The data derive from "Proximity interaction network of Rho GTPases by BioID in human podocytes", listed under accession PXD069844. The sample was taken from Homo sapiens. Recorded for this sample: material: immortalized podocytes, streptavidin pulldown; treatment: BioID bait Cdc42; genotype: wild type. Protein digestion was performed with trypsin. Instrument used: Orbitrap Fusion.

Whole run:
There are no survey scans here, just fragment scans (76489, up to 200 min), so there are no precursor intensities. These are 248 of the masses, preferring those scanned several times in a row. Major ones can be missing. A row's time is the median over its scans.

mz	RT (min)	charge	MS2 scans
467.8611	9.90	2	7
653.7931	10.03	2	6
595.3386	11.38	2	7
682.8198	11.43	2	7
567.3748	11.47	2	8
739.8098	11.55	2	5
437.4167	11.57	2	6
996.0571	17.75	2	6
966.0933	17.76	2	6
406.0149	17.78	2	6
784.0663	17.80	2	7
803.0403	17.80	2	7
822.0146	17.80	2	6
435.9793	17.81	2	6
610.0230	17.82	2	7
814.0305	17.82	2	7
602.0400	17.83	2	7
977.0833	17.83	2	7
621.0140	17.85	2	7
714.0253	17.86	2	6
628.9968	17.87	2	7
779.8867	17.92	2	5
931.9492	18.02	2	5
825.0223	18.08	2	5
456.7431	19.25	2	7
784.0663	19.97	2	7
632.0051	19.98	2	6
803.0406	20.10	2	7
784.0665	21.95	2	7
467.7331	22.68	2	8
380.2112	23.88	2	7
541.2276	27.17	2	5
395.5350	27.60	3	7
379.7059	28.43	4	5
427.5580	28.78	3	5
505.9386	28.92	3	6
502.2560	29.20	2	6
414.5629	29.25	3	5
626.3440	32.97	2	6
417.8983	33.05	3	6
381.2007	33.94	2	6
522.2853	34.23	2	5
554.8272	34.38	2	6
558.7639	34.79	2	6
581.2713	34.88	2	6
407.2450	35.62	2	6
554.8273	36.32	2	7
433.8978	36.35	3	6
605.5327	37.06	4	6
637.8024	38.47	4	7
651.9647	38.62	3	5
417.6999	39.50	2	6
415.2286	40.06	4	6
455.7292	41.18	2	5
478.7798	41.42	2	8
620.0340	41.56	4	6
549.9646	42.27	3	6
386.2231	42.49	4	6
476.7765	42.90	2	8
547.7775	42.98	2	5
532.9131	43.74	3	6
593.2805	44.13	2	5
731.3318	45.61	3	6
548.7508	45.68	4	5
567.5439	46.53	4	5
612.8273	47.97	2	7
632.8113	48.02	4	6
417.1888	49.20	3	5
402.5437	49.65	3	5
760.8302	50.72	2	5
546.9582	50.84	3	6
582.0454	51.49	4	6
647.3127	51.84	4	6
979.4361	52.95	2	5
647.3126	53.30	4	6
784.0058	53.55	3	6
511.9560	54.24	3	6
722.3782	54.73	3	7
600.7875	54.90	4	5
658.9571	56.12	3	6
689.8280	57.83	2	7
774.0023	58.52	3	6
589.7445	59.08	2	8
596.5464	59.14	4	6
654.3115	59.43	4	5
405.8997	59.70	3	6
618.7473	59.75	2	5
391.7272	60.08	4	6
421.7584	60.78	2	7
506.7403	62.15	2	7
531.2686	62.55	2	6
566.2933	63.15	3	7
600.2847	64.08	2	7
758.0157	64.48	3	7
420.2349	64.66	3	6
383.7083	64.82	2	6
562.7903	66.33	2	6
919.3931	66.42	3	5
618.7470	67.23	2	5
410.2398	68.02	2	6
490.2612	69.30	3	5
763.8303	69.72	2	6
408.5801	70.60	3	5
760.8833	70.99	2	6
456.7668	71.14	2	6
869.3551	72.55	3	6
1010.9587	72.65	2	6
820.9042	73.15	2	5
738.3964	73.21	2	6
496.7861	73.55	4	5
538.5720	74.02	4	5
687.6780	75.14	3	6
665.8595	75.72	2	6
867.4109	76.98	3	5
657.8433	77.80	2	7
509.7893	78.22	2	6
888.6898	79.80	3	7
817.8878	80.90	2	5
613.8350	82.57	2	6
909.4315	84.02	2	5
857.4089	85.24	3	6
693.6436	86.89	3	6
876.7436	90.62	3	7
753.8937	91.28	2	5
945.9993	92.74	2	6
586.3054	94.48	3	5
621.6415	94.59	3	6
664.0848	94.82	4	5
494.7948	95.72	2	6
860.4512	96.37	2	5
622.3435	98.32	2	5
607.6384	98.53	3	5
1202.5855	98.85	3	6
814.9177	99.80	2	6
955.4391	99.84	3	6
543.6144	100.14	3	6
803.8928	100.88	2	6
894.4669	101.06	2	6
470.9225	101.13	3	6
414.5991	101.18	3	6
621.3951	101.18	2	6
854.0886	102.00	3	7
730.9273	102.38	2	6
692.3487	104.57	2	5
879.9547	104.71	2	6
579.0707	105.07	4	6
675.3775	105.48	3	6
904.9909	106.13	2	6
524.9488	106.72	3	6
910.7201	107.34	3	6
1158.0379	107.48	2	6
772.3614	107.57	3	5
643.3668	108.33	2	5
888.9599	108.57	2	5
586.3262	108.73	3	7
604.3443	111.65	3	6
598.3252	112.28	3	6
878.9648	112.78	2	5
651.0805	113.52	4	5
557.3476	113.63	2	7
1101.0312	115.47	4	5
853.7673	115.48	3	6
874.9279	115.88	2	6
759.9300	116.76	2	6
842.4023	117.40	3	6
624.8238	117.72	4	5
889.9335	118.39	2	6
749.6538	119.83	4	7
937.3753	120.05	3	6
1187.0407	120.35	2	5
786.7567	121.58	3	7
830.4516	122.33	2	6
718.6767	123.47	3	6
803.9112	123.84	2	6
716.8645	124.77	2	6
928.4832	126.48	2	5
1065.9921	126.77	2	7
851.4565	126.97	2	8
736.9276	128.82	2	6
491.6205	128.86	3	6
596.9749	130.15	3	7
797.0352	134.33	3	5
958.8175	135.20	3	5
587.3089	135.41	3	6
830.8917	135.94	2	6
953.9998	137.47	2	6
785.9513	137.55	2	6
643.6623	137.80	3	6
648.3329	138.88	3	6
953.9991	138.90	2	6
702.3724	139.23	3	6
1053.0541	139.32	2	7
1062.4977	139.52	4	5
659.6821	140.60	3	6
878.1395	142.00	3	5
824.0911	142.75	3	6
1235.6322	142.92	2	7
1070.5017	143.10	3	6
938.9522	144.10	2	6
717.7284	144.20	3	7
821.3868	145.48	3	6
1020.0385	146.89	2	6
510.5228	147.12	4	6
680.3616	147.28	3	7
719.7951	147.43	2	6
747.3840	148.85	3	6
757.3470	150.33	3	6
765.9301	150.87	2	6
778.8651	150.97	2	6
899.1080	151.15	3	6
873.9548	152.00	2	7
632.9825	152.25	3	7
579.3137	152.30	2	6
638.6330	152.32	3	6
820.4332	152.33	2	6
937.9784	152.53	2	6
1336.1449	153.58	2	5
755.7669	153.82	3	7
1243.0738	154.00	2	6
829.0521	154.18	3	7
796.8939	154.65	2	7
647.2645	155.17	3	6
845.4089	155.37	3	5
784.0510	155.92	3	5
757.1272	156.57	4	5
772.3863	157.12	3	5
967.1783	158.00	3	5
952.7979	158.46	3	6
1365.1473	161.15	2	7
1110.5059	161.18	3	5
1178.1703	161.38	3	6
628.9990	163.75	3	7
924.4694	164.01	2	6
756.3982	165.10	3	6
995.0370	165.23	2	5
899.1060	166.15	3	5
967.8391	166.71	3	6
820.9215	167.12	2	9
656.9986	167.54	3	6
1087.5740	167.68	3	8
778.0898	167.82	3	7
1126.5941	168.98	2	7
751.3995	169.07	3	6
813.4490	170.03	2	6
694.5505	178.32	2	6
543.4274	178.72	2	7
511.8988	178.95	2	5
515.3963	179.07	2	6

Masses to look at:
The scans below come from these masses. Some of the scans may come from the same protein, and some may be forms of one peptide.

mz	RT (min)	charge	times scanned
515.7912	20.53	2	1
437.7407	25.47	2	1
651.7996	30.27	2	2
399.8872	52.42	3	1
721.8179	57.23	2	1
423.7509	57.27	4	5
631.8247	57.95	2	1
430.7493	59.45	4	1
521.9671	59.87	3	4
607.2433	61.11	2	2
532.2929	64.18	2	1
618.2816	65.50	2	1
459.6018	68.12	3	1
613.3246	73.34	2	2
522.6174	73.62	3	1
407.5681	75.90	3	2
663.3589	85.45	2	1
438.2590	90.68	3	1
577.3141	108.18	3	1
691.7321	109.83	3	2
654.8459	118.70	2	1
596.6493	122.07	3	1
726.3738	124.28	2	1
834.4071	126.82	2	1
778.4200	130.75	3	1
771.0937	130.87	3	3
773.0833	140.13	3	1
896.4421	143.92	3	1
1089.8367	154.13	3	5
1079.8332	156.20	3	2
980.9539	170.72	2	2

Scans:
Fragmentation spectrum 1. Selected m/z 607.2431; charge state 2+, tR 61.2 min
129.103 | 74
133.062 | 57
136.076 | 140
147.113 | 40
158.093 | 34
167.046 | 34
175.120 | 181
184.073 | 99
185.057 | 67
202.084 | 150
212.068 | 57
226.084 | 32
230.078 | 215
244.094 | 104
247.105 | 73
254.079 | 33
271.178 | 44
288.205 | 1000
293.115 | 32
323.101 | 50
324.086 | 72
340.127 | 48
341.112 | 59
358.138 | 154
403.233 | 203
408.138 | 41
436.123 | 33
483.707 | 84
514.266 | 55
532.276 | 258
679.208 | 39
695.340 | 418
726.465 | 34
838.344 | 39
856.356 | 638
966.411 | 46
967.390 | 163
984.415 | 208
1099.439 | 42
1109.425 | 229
Matched peaks:
immonium Y 136.076
y1-NH3 158.093
y1 175.120
a2 202.084
b2-H2O 212.068
b2 230.078
int. DQ 244.094
y2-NH3 271.178
y2 288.205
int. YE 293.115
b3-H2O 340.127
b3-NH3 341.112
b3 358.138
y3 403.233
y7-H2O²⁺ 483.707
y4-H2O 514.266
y4 532.276
y5 695.340
y6-H2O 838.344
y6 856.356
y7-H2O 966.411
y7-NH3 967.390
y7 984.415
y8 1099.439
Best candidate: NDQC[Carboxymethyl]YEDIR
Confidence: 0.99
Source protein: Coronin-1B (CORO1B, Q9BR76)

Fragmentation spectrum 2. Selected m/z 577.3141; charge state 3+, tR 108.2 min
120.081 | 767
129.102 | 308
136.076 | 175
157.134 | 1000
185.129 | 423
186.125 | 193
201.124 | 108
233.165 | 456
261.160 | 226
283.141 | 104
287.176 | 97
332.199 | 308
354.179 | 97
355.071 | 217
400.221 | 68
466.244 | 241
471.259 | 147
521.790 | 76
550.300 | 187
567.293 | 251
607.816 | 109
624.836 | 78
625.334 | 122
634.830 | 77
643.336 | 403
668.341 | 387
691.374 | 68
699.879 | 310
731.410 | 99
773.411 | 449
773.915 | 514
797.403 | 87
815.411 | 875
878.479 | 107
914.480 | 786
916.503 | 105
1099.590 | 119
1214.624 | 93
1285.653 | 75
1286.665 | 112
Matched peaks:
immonium F 120.081
a2 157.134
b2 185.129
int. GK 186.125
int. IF-CO 233.165
int. IF 261.160
b3 332.199
b8-NH3²⁺ 400.221
y4 466.244
y9²⁺ 521.790
y10²⁺ 550.300
y5 567.293
y11²⁺ 607.816
y12²⁺ 643.336
y6 668.341
y13²⁺ 699.879
y14²⁺ 773.411
y14²⁺ iso1 773.915
y7-H2O 797.403
y7 815.411
y8 914.480
y10 1099.590
y11 1214.624
y12 1285.653
y12 iso1 1286.665
Best candidate: AIFLADGKVFTTGFSR
Confidence: 0.99
Source protein: Coronin-1B (CORO1B, Q9BR76)

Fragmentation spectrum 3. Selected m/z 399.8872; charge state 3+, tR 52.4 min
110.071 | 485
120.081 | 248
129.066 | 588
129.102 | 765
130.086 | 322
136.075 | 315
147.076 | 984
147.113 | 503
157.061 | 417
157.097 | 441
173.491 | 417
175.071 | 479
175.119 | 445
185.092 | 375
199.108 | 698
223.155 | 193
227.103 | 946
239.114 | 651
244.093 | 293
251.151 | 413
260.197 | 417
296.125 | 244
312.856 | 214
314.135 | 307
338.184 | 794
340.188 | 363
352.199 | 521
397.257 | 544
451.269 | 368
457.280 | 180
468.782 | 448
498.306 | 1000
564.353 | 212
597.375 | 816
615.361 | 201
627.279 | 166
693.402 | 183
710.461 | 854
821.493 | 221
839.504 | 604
Matched peaks:
immonium H 110.071
y1-H2O 129.102
y1-NH3 130.086
a2 147.076
y1 147.113
b2-H2O 157.061
int. SP-CO 157.097
b2 175.071
int. SP 185.092
int. PE-CO 199.108
int. HL-CO 223.155
int. PE 227.103
int. TH 239.114
b3-H2O 244.093
int. HL 251.151
y2 260.197
int. SPE-H2O 296.125
y8³⁺ 312.856
int. SPE 314.135
int. VTH 338.184
int. PEL 340.188
int. THL 352.199
y3 397.257
int. LVTH 451.269
y8²⁺ 468.782
y4 498.306
y5 597.375
y6 710.461
y7-H2O 821.493
y7 839.504
Best candidate: SSSPELVTHLK
Confidence: 0.99
Source protein: Rho GTPase-activating protein 1 (ARHGAP1, Q07960)

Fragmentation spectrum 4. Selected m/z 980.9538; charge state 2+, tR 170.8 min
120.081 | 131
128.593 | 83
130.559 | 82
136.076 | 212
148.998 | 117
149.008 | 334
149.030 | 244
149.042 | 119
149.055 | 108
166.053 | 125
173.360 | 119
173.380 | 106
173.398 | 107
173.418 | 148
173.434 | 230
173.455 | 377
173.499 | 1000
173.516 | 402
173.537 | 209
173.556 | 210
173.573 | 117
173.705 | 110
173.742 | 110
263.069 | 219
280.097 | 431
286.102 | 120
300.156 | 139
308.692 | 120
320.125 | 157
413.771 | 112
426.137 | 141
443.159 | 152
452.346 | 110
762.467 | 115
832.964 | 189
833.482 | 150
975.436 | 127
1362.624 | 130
Matched peaks:
immonium F 120.081
immonium Y 136.076
y1 166.053
y2-NH3 263.069
y2 280.097
int. LAD 300.156
b3 320.125
y3-NH3 426.137
y3 443.159
b9 975.436
Best candidate: DGFLADQLDPIYVAYNM[Oxidation]
Confidence: 0.90
Source protein: Disco-interacting protein 2 homolog A (DIP2A, Q14689) (or a close relative)

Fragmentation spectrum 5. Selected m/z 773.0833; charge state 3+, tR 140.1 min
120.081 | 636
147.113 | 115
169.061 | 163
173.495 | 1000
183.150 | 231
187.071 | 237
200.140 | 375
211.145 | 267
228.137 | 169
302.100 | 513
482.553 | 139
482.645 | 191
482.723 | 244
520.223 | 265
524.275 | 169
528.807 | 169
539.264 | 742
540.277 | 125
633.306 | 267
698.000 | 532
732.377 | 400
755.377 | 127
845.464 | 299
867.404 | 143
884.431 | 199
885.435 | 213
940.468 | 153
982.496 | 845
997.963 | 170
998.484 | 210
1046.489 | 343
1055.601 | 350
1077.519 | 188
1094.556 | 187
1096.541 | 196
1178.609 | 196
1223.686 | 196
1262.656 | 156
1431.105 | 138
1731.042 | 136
Matched peaks:
immonium F 120.081
b9-NH3²⁺ 482.723
y4 520.223
b10-NH3²⁺ 539.264
y5 633.306
y6 732.377
y7 845.464
b8-NH3 867.404
b8 884.431
b8 iso1 885.435
y9 1055.601
b10 1094.556
y11 1223.686
b12 1262.656
Best candidate: EHAFQITGPLPAPLLVLC[Carboxymethyl]PSR
Confidence: 0.90
Source protein: Pleckstrin homology domain-containing family N member 1 (PLEKHN1, Q494U1)

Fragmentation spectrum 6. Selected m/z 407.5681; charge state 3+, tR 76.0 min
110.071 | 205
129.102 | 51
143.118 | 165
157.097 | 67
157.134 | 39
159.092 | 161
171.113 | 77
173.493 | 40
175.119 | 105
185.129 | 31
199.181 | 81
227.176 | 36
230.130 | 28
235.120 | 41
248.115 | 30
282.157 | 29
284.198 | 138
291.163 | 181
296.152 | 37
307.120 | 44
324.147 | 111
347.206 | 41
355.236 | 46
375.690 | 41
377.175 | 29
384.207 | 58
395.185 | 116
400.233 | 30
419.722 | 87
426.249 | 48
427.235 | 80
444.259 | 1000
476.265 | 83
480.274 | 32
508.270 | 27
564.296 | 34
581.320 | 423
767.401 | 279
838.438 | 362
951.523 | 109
Matched peaks:
immonium H 110.071
a2 129.102
int. GI-CO 143.118
b2 157.097
int. IA-CO 157.134
immonium W 159.092
int. GI 171.113
y1 175.119
int. IA 185.129
int. II-CO 199.181
int. II 227.176
int. HP 235.120
y5-H2O²⁺ 282.157
int. GII 284.198
y5²⁺ 291.163
int. WH-CO 296.152
int. WH 324.147
y3 347.206
int. GIIA 355.236
y6-NH3²⁺ 375.690
y6²⁺ 384.207
int. AWH 395.185
y7²⁺ 419.722
y4-H2O 426.249
y4-NH3 427.235
y4 444.259
y8²⁺ 476.265
int. IAWH 508.270
y5-NH3 564.296
y5 581.320
y6 767.401
y7 838.438
y8 951.523
Best candidate: VGIIAWHPTAR
Confidence: 0.99
Source protein: Coronin-1B (CORO1B, Q9BR76)

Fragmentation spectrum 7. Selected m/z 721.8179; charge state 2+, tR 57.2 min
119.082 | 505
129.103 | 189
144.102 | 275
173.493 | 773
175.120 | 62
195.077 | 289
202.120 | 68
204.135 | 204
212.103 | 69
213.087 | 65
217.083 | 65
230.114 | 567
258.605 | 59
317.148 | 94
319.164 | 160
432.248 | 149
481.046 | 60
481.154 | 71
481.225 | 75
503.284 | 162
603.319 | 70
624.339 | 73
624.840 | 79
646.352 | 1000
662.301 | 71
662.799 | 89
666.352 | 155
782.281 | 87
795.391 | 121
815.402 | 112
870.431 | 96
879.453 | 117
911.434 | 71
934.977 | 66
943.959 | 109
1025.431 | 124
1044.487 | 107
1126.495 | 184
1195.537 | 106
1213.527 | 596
Matched peaks:
y1-H2O 129.103
a2 202.120
y2 204.135
b2-H2O 212.103
b2-NH3 213.087
b2 230.114
b3 317.148
y3 319.164
y4 432.248
y5 503.284
y6 666.352
y7 795.391
y10 1126.495
y11 1213.527
Best candidate: TQSTDDEYALDGK
Confidence: 0.99
Source protein: Rho GTPase-activating protein 5 (ARHGAP5, Q13017)

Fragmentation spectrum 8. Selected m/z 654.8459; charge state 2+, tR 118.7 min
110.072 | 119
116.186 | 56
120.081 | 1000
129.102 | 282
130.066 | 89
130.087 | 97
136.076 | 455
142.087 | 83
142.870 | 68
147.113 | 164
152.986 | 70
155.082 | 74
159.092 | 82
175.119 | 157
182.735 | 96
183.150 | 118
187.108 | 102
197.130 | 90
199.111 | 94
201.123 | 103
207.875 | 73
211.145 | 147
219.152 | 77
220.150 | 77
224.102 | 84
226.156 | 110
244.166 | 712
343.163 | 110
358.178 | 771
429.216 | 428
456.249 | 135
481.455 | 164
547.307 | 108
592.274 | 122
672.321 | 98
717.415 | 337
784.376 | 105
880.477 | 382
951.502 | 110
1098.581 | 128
Matched peaks:
immonium F 120.081
y1-H2O 129.102
y1-NH3 130.087
immonium Y 136.076
y1 147.113
int. IP-CO 183.150
int. IP 211.145
y2-H2O 226.156
y2 244.166
b3 358.178
b4 429.216
b5 592.274
y7 717.415
y8 880.477
y9 951.502
y10 1098.581
Best candidate: [Gln->pyro-Glu]-QVFAYSTATIPK
Confidence: 0.99
Source protein: Sickle tail protein homolog (KIAA1217, Q5T5P2)

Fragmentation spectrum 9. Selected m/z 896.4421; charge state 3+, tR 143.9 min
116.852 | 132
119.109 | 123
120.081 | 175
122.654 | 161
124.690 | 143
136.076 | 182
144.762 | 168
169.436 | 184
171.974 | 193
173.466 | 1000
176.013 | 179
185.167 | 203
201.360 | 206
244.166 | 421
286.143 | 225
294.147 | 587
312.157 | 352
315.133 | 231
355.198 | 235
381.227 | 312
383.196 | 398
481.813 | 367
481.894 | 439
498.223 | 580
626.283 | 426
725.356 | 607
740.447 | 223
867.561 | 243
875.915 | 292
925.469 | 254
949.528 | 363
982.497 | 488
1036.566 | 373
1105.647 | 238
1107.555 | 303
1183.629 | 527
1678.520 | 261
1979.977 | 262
Matched peaks:
immonium F 120.081
immonium Y 136.076
y2 244.166
int. VAD 286.143
b3-H2O 294.147
b3 312.157
int. ADQ 315.133
a4 355.198
y3 381.227
b4 383.196
b5 498.223
b6 626.283
b7 725.356
y16²⁺ 875.915
y9 949.528
y10 1036.566
y11 1183.629
Best candidate: [Gln->pyro-Glu]-QTVADQVLVGSYC[Carboxymethyl]VFSNQGGLVHPK
Confidence: 0.90
Source protein: Eukaryotic translation initiation factor 6 (EIF6, P56537)

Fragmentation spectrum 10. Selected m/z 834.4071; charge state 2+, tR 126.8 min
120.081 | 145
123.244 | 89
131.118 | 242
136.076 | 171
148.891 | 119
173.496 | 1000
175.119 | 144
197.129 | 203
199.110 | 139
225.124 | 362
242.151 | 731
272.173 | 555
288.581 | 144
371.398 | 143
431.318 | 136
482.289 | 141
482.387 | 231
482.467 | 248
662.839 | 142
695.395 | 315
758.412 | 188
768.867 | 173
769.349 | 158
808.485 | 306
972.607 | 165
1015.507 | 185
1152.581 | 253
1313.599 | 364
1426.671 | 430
Matched peaks:
immonium F 120.081
immonium Y 136.076
y1 175.119
b2-NH3 225.124
b2 242.151
y2 272.173
y5 695.395
y12-H2O²⁺ 768.867
y12-NH3²⁺ 769.349
y6 808.485
y9 1152.581
y10 1313.599
y11 1426.671
Best candidate: IQLC[Carboxymethyl]DNDIYFIPR
Confidence: 0.99
Source protein: Lysine-specific demethylase 9 (RSBN1, Q5VWQ0)

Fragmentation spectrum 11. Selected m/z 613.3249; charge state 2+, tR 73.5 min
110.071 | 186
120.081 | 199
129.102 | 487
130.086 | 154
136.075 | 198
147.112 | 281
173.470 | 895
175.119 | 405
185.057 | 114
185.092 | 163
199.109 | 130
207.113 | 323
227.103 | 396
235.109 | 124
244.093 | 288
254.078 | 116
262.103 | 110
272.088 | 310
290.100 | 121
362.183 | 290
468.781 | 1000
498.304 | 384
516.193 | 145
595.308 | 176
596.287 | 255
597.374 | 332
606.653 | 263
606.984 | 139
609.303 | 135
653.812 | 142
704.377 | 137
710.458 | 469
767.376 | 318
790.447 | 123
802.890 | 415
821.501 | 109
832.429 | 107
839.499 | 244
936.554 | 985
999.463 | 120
Against scan 3, the neutral mass is about 28.00 Da heavier. Shared peaks include that scan's y1, y4, y5, y6, y7 and y8²⁺.
Matched peaks:
immonium H 110.071
y1-H2O 129.102
y1-NH3 130.086
y1 147.112
b2-H2O 185.057
int. SP 185.092
int. PE-CO 199.109
int. PE 227.103
a3 262.103
b3-H2O 272.088
b3 290.100
y8²⁺ 468.781
y4 498.304
b5 516.193
y5 597.374
y6 710.458
y7 839.499
y8 936.554
Best candidate: [Formyl]-SSSPELVTHLK
Confidence: 0.85
Source protein: Rho GTPase-activating protein 1 (ARHGAP1, Q07960)

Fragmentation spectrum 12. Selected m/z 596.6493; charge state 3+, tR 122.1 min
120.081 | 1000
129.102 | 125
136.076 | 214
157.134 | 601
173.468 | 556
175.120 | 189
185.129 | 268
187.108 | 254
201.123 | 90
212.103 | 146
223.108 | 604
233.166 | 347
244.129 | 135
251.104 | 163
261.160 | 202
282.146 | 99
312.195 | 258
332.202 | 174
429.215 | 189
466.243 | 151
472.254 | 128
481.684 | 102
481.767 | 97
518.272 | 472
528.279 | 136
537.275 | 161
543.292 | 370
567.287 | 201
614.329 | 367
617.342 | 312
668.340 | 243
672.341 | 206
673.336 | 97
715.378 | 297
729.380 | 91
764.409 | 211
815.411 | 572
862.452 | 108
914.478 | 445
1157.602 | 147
Against scan 2, this peptide measures about 58.01 Da heavier. Recurring here: scan 2's b2, b3, y4, y5, y6, y7 and y8. Shifted by that mass, divided by the ion's charge: scan 2's y10 to 1157.602, y12²⁺ to 672.341.
Matched peaks:
immonium F 120.081
a2 157.134
y1 175.120
b2 185.129
b3 332.202
y4 466.243
y5 567.287
y6 668.340
y12²⁺ 672.341
y7 815.411
y8 914.478
y10 1157.602
Best candidate: AIFLADGK[Carboxymethyl]VFTTGFSR
Confidence: 0.75
Source protein: Coronin-1B (CORO1B, Q9BR76), if the peptide is right

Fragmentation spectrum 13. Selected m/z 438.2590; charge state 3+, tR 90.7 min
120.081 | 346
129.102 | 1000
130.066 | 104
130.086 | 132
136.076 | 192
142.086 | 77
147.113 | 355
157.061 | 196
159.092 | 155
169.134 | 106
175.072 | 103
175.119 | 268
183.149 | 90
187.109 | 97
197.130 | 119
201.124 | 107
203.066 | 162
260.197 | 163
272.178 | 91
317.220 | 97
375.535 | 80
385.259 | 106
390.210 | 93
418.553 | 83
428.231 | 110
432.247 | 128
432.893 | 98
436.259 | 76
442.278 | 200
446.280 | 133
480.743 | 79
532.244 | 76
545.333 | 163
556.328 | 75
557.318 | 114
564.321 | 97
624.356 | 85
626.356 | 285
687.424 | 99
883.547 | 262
Matched peaks:
y1-H2O 129.102
y1-NH3 130.086
y1 147.113
immonium W 159.092
a2 175.072
b2 203.066
y2 260.197
int. IQW 428.231
y7²⁺ 442.278
y3 446.280
y4-H2O 556.328
y4-NH3 557.318
int. PVIQW 624.356
b6 626.356
y5 687.424
y7 883.547
Best candidate: SDVKPVIQWLK
Confidence: 0.99
Source protein: Fibroblast growth factor receptor-like 1 (FGFRL1, Q8N441)

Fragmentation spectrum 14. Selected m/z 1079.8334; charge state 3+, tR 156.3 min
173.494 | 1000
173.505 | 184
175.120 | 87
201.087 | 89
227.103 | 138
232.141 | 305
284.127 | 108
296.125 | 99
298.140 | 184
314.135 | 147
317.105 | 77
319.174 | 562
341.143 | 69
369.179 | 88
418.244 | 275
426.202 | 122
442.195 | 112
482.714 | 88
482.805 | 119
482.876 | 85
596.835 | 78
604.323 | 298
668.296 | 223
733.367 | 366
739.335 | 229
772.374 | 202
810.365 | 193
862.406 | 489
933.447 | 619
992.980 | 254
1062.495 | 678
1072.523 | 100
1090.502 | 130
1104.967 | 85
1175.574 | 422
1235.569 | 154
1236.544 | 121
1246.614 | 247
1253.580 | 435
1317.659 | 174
Matched peaks:
y1 175.120
int. EA 201.087
b2-NH3 227.103
y2 232.141
int. GPE 284.127
int. PDT-H2O 296.125
int. PEA 298.140
int. PDT 314.135
y3 319.174
b3-H2O 341.143
int. PEAA 369.179
y4 418.244
int. PDTAG 442.195
y5 604.323
y6 733.367
y14²⁺ 772.374
b14-H2O²⁺ 810.365
b7 862.406
y8 933.447
y19²⁺ 992.980
y9 1062.495
b9 1090.502
y10 1175.574
b10-H2O 1235.569
b10-NH3 1236.544
y11 1246.614
b10 1253.580
y12 1317.659
Best candidate: [Formyl]-KSDLFQDDLYPDTAGPEAALEAEEWVSGR
Confidence: 0.60
Lower-ranked matches: KS[Formyl]DLFQDDLYPDTAGPEAALEAEEWVSGR, probability 0.15
Source protein: Coronin-1B (CORO1B, Q9BR76), if the peptide is right

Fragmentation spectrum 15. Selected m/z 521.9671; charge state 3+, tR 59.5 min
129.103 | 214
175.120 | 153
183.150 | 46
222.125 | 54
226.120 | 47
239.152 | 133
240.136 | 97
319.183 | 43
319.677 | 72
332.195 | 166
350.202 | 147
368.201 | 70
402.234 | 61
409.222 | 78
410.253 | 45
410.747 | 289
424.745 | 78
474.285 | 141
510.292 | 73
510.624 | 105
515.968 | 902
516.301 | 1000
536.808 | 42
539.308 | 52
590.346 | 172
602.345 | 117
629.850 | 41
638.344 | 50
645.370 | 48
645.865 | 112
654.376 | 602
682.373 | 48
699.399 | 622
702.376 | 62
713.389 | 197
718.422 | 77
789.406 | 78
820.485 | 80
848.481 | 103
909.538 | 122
Matched peaks:
y1 175.120
int. PQ 226.120
b2-H2O 239.152
b2-NH3 240.136
b5-H2O²⁺ 319.183
b5-NH3²⁺ 319.677
y5²⁺ 350.202
b6-NH3²⁺ 368.201
b7-NH3²⁺ 424.745
y3 474.285
parent-H2O³⁺ 515.968
parent-H2O³⁺ iso1 516.301
b9-H2O²⁺ 536.808
y9²⁺ 590.346
y4 602.345
b10-H2O²⁺ 629.850
b5-NH3 638.344
y10-NH3²⁺ 645.865
y10²⁺ 654.376
y5-NH3 682.373
y5 699.399
y11²⁺ 718.422
b7-NH3 848.481
y7 909.538
Best candidate: QKQNRPIPQWIR
Confidence: 0.99
Source protein: Putative ribosomal protein eL39-like 5 (RPL39P5, Q59GN2) (or a close relative)

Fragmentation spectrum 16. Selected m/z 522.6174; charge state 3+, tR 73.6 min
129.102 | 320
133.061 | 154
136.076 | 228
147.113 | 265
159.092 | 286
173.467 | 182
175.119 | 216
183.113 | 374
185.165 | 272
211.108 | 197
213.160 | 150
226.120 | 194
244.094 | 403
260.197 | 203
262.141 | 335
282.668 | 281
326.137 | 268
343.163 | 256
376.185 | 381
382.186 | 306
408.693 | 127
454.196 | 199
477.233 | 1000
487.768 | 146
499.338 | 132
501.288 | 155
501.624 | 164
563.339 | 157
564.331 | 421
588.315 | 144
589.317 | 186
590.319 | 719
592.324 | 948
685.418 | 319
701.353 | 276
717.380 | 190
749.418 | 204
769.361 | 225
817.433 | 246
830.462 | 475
Matched peaks:
y1-H2O 129.102
y1 147.113
immonium W 159.092
b3 382.186
y7²⁺ 487.768
y4-CH4SO 499.338
parent-CH4SO³⁺ 501.288
parent-CH4SO³⁺ iso1 501.624
y4 563.339
a5 564.331
b5 592.324
y5-CH4SO 685.418
y5 749.418
b7 817.433
Best candidate: [Gln->pyro-Glu]-QNRPIPQWIRM[Oxidation]K
Confidence: 0.90
Source protein: Putative ribosomal protein eL39-like 5 (RPL39P5, Q59GN2) (or a close relative)

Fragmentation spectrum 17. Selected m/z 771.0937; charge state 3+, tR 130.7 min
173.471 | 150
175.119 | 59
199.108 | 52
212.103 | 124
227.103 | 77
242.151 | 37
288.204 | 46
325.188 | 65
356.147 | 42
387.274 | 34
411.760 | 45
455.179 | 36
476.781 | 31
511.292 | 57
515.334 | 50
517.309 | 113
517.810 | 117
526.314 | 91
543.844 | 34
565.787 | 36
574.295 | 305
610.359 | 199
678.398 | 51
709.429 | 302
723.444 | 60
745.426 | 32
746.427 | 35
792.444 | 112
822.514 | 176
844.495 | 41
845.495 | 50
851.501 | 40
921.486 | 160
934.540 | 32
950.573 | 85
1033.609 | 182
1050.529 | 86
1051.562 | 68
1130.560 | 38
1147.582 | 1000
Matched peaks:
y1 175.119
int. PE-CO 199.108
int. PE 227.103
int. LQ 242.151
y2 288.204
int. PEE 356.147
y3 387.274
int. PATLQ 511.292
y4 515.334
y9-NH3²⁺ 565.787
y9²⁺ 574.295
b6 610.359
y5 678.398
b7 709.429
y6 792.444
b8 822.514
y7 921.486
b9 950.573
b10-H2O 1033.609
y8 1050.529
y9-NH3 1130.560
y9 1147.582
Best candidate: VPATLQVLQTLPEENYQVLR
Confidence: 0.99
Source protein: Rho GTPase-activating protein 1 (ARHGAP1, Q07960)

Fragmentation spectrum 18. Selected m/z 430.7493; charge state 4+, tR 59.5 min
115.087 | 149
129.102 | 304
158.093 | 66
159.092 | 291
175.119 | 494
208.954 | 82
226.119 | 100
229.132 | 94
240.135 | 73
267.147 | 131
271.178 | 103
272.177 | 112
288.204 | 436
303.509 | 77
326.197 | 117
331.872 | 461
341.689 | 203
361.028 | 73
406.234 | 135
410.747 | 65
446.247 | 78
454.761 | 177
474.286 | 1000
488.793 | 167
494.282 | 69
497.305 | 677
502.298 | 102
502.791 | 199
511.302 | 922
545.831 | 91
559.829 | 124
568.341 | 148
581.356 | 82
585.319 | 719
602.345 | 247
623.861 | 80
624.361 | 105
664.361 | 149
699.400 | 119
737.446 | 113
Relative to scan 15, this peptide measures about 156.09 Da heavier. Recurring here: that scan's y1, y3, y4 and y5.
Matched peaks:
a1 129.102
y1-NH3 158.093
immonium W 159.092
y1 175.119
int. PQ 226.119
y3-NH3²⁺ 229.132
b2-H2O 267.147
y2-NH3 271.178
y2 288.204
b7³⁺ 303.509
y5-NH3²⁺ 341.689
b6²⁺ 406.234
b7-NH3²⁺ 446.247
b7²⁺ 454.761
y3 474.286
b8-H2O²⁺ 502.298
b8-NH3²⁺ 502.791
b8²⁺ 511.302
b9²⁺ 559.829
y4-NH3 585.319
y4 602.345
b10²⁺ 623.861
b10²⁺ iso1 624.361
y5 699.400
Best candidate: [Formyl]-KQKQNRPIPQWIR
Confidence: 0.65
Source protein: Putative ribosomal protein eL39-like 5 (RPL39P5, Q59GN2) (or a close relative), if the peptide is right

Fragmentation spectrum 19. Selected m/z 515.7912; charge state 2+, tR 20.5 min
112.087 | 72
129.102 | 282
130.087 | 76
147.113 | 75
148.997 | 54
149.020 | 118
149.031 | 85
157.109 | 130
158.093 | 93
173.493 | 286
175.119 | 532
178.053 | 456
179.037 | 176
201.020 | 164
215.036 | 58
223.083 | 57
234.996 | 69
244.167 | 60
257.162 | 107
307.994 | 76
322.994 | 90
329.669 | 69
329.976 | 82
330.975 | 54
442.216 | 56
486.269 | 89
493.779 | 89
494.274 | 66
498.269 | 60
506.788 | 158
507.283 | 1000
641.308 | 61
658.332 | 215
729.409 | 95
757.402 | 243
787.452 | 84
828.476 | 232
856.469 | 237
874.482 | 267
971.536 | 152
Matched peaks:
immonium R-NH3 112.087
y1-H2O 157.109
y1-NH3 158.093
y1 175.119
y2-NH3 257.162
b6²⁺ 329.669
parent-H2O²⁺ 506.788
parent-NH3²⁺ 507.283
b6-NH3 641.308
b6 658.332
a7 729.409
b7 757.402
y7 787.452
a8 828.476
b8 856.469
y8 874.482
Best candidate: RSANTQVVR
Confidence: 0.99
Source protein: Rho GTPase-activating protein 1 (ARHGAP1, Q07960)

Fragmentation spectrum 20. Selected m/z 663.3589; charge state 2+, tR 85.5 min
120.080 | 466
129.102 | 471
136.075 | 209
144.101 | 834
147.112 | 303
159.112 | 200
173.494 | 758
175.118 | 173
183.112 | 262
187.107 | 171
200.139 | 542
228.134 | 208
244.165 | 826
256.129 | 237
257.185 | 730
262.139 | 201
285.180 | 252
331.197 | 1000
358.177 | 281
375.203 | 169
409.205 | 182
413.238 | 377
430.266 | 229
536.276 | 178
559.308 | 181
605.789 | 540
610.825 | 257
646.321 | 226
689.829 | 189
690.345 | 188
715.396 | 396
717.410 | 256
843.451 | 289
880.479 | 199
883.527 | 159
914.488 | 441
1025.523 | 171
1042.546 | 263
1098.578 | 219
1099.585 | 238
Relative to scan 8, this peptide measures about 17.03 Da heavier. The peaks in common include that scan's y1, y2, y7, y8 and y10. Moved by the same mass: that scan's b3 to 375.203.
Matched peaks:
immonium F 120.080
y1-H2O 129.102
immonium Y 136.075
y1 147.112
a2 200.139
b2 228.134
y2 244.165
b3-NH3 358.177
b3 375.203
y7 717.410
y8 880.479
y10 1098.578
y10 iso1 1099.585
Best candidate: QVFAYSTATIPK
Confidence: 0.99
Source protein: Sickle tail protein homolog (KIAA1217, Q5T5P2)

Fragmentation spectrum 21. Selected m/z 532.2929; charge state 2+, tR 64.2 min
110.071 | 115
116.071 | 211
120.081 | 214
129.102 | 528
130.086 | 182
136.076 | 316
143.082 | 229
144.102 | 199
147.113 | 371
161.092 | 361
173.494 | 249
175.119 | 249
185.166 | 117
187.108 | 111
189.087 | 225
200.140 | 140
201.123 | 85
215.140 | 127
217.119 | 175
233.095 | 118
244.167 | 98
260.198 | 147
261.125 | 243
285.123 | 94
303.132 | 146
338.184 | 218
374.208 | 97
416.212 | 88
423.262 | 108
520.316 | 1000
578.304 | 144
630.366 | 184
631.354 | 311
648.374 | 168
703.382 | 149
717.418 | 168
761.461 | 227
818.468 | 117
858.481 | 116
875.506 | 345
Matched peaks:
y1-H2O 129.102
y1-NH3 130.086
immonium Y 136.076
y1 147.113
a2 161.092
b2 189.087
y2 260.198
int. PY 261.125
b3-H2O 285.123
b3 303.132
int. PYI 374.208
b4 416.212
y3 423.262
y4 520.316
y5-NH3 631.354
y5 648.374
y6 761.461
y7-NH3 858.481
y7 875.506
Best candidate: STNLQPYIK
Confidence: 0.99
Source protein: Rho GTPase-activating protein 5 (ARHGAP5, Q13017)

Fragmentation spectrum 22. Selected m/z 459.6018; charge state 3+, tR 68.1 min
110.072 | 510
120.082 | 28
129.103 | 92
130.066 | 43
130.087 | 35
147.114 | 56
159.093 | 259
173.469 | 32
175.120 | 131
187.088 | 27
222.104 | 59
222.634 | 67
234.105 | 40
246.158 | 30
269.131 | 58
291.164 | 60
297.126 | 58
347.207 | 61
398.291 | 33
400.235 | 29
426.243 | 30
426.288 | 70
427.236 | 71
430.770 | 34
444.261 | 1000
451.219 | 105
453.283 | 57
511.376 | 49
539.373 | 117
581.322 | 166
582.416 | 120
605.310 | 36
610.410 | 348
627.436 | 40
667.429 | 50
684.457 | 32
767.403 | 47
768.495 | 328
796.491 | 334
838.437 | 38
Relative to scan 6, this peptide measures about 156.10 Da heavier. The peaks in common include scan 6's y1, y3, y4, y5, y5²⁺, y6 and y7.
Matched peaks:
immonium H 110.072
b2-NH3²⁺ 120.082
immonium W 159.093
y1 175.120
y4²⁺ 222.634
y2 246.158
y5²⁺ 291.164
y3 347.207
a4 398.291
b4 426.288
y4-NH3 427.236
y4 444.261
a5 511.376
b5 539.373
y5 581.322
a6 582.416
b6 610.410
y6 767.403
a7 768.495
b7 796.491
y7 838.437
Best candidate: RVGIIAWHPTAR
Confidence: 0.99
Source protein: Coronin-1B (CORO1B, Q9BR76)

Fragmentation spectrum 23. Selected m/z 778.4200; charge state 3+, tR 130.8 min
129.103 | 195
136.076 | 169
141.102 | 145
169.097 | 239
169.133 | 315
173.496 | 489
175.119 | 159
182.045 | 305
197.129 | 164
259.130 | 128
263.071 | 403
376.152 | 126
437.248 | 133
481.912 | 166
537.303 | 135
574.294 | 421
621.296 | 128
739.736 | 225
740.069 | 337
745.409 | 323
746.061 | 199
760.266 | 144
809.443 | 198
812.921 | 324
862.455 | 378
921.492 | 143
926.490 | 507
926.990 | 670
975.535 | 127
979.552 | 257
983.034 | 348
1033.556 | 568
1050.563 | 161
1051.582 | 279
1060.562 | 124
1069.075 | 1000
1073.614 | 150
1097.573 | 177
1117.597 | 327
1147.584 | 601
Matched peaks: none made
Best candidate: no reliable match

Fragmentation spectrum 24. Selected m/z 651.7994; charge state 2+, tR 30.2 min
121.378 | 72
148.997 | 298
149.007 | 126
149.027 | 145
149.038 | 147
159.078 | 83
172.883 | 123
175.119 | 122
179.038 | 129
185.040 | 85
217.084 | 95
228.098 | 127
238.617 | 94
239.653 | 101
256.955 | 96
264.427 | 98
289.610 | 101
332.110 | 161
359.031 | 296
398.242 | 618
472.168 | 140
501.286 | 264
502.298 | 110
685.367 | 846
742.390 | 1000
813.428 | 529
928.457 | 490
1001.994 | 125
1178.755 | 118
Matched peaks:
b2 159.078
y1 175.119
int. SE 217.084
b3-H2O 228.098
int. SED 332.110
b5-H2O 472.168
y4 501.286
y6 685.367
y7 742.390
y8 813.428
y9 928.457
Best candidate: ASSEDAGPSPQTR
Confidence: 0.99
Source protein: Sickle tail protein homolog (KIAA1217, Q5T5P2)

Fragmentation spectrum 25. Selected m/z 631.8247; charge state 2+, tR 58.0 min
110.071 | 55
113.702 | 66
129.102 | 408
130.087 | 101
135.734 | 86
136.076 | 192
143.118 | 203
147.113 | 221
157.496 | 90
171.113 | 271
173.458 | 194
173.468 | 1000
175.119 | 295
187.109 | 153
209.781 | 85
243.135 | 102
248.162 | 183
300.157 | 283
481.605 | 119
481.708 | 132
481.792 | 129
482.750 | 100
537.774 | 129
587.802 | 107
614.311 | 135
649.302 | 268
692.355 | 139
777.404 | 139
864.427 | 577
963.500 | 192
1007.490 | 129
Matched peaks:
a2 143.118
b2 171.113
y1 175.119
b3 300.157
y9-H2O²⁺ 537.774
y5 649.302
y6 777.404
y7 864.427
y8 963.500
Best candidate: GLEVSKC[Carboxymethyl]EIAR
Confidence: 0.99
Source protein: Coronin-1B (CORO1B, Q9BR76)

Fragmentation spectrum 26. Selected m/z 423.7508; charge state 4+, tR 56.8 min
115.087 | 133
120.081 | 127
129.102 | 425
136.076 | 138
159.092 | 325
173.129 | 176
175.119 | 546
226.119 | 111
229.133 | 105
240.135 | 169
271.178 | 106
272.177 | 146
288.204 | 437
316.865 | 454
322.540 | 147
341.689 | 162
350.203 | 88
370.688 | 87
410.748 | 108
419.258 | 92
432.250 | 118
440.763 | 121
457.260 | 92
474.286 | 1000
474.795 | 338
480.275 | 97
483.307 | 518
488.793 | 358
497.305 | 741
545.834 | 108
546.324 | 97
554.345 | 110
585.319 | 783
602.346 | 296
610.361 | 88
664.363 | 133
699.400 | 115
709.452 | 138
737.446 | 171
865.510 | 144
Relative to scan 15, this peptide measures about 128.09 Da heavier. Recurring here: scan 15's y1, y3, y4, y5 and y5²⁺.
Matched peaks:
b2-H2O²⁺ 120.081
immonium W 159.092
y1 175.119
int. PQ 226.119
y3-NH3²⁺ 229.133
b2-NH3 240.135
y2-NH3 271.178
y2 288.204
y5-NH3²⁺ 341.689
y5²⁺ 350.203
b7-NH3²⁺ 432.250
b7²⁺ 440.763
y3-NH3 457.260
y3 474.286
b8-NH3²⁺ 488.793
b8²⁺ 497.305
b9²⁺ 545.834
y4-NH3 585.319
y4 602.346
y5 699.400
Best candidate: KQKQNRPIPQWIR
Confidence: 0.99
Source protein: Putative ribosomal protein eL39-like 5 (RPL39P5, Q59GN2) (or a close relative)

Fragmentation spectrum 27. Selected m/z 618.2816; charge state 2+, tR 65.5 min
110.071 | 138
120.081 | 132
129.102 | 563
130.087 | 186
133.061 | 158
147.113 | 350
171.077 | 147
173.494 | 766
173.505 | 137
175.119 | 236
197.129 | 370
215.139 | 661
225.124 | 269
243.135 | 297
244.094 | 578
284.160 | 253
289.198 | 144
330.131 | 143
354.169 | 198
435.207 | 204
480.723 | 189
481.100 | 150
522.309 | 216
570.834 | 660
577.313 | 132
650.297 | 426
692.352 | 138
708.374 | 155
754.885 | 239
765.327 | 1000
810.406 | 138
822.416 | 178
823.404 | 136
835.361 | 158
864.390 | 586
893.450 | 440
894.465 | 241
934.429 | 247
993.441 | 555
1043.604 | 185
Matched peaks:
y1 175.119
a2 215.139
b2-H2O 225.124
b2 243.135
b3-H2O 354.169
y3 435.207
y5 650.297
y6 765.327
y7 864.390
y8 993.441
Best candidate: ELEVDSQC[Carboxymethyl]VR
Confidence: 0.99
Source protein: Lysine-specific demethylase 9 (RSBN1, Q5VWQ0)

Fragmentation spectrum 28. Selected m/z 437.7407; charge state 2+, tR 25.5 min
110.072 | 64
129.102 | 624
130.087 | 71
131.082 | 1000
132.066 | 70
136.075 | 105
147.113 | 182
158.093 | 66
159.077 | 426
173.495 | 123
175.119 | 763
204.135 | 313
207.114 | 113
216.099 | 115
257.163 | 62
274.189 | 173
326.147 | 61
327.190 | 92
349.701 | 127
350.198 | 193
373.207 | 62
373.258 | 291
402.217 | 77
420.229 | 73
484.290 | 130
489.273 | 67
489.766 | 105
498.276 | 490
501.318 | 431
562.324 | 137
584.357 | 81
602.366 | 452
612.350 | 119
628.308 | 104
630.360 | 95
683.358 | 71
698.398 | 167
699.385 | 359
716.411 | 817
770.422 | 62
Matched peaks:
a2 131.082
y1-NH3 158.093
b2 159.077
y1 175.119
int. NT 216.099
y2-NH3 257.163
y2 274.189
y6-H2O²⁺ 349.701
y6-NH3²⁺ 350.198
y3 373.258
y4-NH3 484.290
y4 501.318
y5-H2O 584.357
y5 602.366
y6-H2O 698.398
y6-NH3 699.385
y6 716.411
y7-NH3 770.422
Best candidate: SANTQVVR
Confidence: 0.99
Source protein: Rho GTPase-activating protein 1 (ARHGAP1, Q07960)

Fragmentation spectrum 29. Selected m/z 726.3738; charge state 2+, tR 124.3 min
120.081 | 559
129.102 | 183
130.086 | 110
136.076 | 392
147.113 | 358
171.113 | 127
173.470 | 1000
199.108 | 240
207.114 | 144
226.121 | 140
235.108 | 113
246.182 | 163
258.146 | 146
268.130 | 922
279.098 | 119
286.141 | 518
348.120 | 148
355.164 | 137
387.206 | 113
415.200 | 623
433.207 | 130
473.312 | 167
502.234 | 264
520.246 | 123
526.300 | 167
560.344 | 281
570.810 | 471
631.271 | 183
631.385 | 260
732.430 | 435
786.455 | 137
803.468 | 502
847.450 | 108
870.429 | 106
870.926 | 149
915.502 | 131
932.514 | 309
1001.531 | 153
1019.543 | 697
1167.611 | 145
Matched peaks:
immonium F 120.081
y1-H2O 129.102
y1-NH3 130.086
y1 147.113
a2 171.113
b2 199.108
int. SF-CO 207.114
int. SF 235.108
y2 246.182
a3 258.146
b3-H2O 268.130
b3 286.141
b4-H2O 415.200
b4 433.207
y4 473.312
b5-H2O 502.234
b5 520.246
y5 560.344
b6-H2O 631.271
y6 631.385
y7 732.430
y8-NH3 786.455
y8 803.468
y9-NH3 915.502
y9 932.514
y10-H2O 1001.531
y10 1019.543
Best candidate: [Formyl]-GLSFSEATASNLVK
Confidence: 0.90
Source protein: Gamma-adducin (ADD3, Q9UEY8)

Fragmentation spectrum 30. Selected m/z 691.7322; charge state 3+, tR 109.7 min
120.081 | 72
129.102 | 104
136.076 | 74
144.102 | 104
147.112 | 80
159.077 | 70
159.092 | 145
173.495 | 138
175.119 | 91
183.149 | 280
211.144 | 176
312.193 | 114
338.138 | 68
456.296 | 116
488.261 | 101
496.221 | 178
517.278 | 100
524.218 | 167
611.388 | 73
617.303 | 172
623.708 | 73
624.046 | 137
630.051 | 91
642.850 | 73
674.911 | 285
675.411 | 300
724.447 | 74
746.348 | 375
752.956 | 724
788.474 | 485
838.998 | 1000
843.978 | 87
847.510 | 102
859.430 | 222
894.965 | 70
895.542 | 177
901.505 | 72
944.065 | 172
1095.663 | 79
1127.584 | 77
Matched peaks:
a2 159.077
y1 175.119
int. PL-CO 183.149
int. PL 211.144
int. PLT 312.193
y12²⁺ 674.911
y12²⁺ iso1 675.411
y13²⁺ 724.447
y14²⁺ 752.956
y15²⁺ 788.474
y16²⁺ 838.998
y17²⁺ 895.542
y18²⁺ 944.065
y10 1095.663
Best candidate: GEPLTAGVPRPPSLLATLQR
Confidence: 0.90
Source protein: Disco-interacting protein 2 homolog A (DIP2A, Q14689)

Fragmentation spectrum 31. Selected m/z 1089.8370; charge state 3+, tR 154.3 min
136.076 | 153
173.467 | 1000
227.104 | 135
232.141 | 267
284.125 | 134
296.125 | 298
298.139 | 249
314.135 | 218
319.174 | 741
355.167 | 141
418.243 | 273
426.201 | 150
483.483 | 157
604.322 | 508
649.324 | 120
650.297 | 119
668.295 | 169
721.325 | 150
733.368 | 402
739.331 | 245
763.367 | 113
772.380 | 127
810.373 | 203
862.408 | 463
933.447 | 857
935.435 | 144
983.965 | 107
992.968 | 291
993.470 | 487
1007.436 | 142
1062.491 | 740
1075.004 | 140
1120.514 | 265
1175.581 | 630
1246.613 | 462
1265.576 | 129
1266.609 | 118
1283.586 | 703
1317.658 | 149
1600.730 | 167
Matched peaks:
immonium Y 136.076
int. PE 227.104
y2 232.141
int. GPE 284.125
int. PDT-H2O 296.125
int. PEA 298.139
int. PDT 314.135
y3 319.174
y4 418.243
y5 604.322
b5 649.324
y6 733.368
b12-H2O²⁺ 739.331
y14-H2O²⁺ 763.367
y14²⁺ 772.380
y7 862.408
y8 933.447
y18-H2O²⁺ 935.435
y19-H2O²⁺ 983.965
y19²⁺ 992.968
y19²⁺ iso1 993.470
b8 1007.436
y9 1062.491
b9 1120.514
y10 1175.581
y11 1246.613
b10-H2O 1265.576
b10 1283.586
y12 1317.658
Best candidate: K[Carboxymethyl]SDLFQDDLYPDTAGPEAALEAEEWVSGR
Confidence: 0.65
Source protein: Coronin-1B (CORO1B, Q9BR76), if the peptide is right

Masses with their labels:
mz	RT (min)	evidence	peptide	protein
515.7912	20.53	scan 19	RSANTQVVR	ARHGAP1
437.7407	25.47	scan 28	SANTQVVR	ARHGAP1
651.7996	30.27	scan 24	ASSEDAGPSPQTR	KIAA1217
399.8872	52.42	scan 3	SSSPELVTHLK	ARHGAP1
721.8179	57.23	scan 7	TQSTDDEYALDGK	ARHGAP5
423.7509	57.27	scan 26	KQKQNRPIPQWIR	RPL39P5 (or a close relative)
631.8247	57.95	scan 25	GLEVSKC[Carboxymethyl]EIAR	CORO1B
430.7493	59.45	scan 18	[Formyl]-KQKQNRPIPQWIR (uncertain)	RPL39P5 (or a close relative), if the peptide is right
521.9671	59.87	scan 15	QKQNRPIPQWIR	RPL39P5 (or a close relative)
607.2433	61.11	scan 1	NDQC[Carboxymethyl]YEDIR	CORO1B
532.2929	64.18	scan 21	STNLQPYIK	ARHGAP5
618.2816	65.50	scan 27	ELEVDSQC[Carboxymethyl]VR	RSBN1
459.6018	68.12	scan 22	RVGIIAWHPTAR	CORO1B
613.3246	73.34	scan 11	[Formyl]-SSSPELVTHLK	ARHGAP1
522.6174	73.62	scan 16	[Gln->pyro-Glu]-QNRPIPQWIRM[Oxidation]K	RPL39P5 (or a close relative)
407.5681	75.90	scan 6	VGIIAWHPTAR	CORO1B
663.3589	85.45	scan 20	QVFAYSTATIPK	KIAA1217
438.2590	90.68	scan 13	SDVKPVIQWLK	FGFRL1
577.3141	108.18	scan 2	AIFLADGKVFTTGFSR	CORO1B
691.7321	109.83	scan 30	GEPLTAGVPRPPSLLATLQR	DIP2A
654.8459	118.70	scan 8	[Gln->pyro-Glu]-QVFAYSTATIPK	KIAA1217
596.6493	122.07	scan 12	AIFLADGK[Carboxymethyl]VFTTGFSR (uncertain)	CORO1B, if the peptide is right
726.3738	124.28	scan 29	[Formyl]-GLSFSEATASNLVK	ADD3
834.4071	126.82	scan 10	IQLC[Carboxymethyl]DNDIYFIPR	RSBN1
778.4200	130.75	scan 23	unlabelled	-
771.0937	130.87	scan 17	VPATLQVLQTLPEENYQVLR	ARHGAP1
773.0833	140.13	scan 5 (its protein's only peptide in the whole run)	EHAFQITGPLPAPLLVLC[Carboxymethyl]PSR	PLEKHN1 (rests on one peptide)
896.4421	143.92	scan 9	[Gln->pyro-Glu]-QTVADQVLVGSYC[Carboxymethyl]VFSNQGGLVHPK	EIF6
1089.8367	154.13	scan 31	K[Carboxymethyl]SDLFQDDLYPDTAGPEAALEAEEWVSGR (uncertain)	CORO1B, if the peptide is right
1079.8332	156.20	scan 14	[Formyl]-KSDLFQDDLYPDTAGPEAALEAEEWVSGR (uncertain)	CORO1B, if the peptide is right
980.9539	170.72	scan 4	DGFLADQLDPIYVAYNM[Oxidation]	DIP2A (or a close relative)

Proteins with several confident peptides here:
- Scans 1, 2, 6, 22 and 25: 5 peptides of Coronin-1B (CORO1B, Q9BR76). These scans cover residues 22-30, 134-145, 226-241 and 326-336 of its 489 residues. Scans 12, 14 and 31 may belong here too.
- Scans 3, 11, 17, 19 and 28: 4 peptides of Rho GTPase-activating protein 1 (ARHGAP1, Q07960). These scans cover residues 49-59, 283-291 and 350-369 of its 439 residues.
- Scans 4 and 30: 2 peptides of Disco-interacting protein 2 homolog A (DIP2A, Q14689). These scans cover residues 322-341 and 1555-1571 of its 1571 residues. 1 of the peptides could also come from a close relative.
- Scans 7 and 21: 2 peptides of Rho GTPase-activating protein 5 (ARHGAP5, Q13017). These scans cover residues 109-117 and 616-628 of its 1502 residues.
- Scans 8, 20 and 24: 2 peptides of Sickle tail protein homolog (KIAA1217, Q5T5P2). These scans cover residues 544-555 and 1083-1095 of its 1943 residues.
- Scans 10 and 27: 2 peptides of Lysine-specific demethylase 9 (RSBN1, Q5VWQ0). These scans cover residues 668-680 and 729-738 of its 802 residues.
- Scans 15, 16 and 26: 3 peptides of Putative ribosomal protein eL39-like 5 (RPL39P5, Q59GN2). These scans cover residues 16-30 of its 51 residues. Each could also come from a close relative. Scan 18 may belong here too.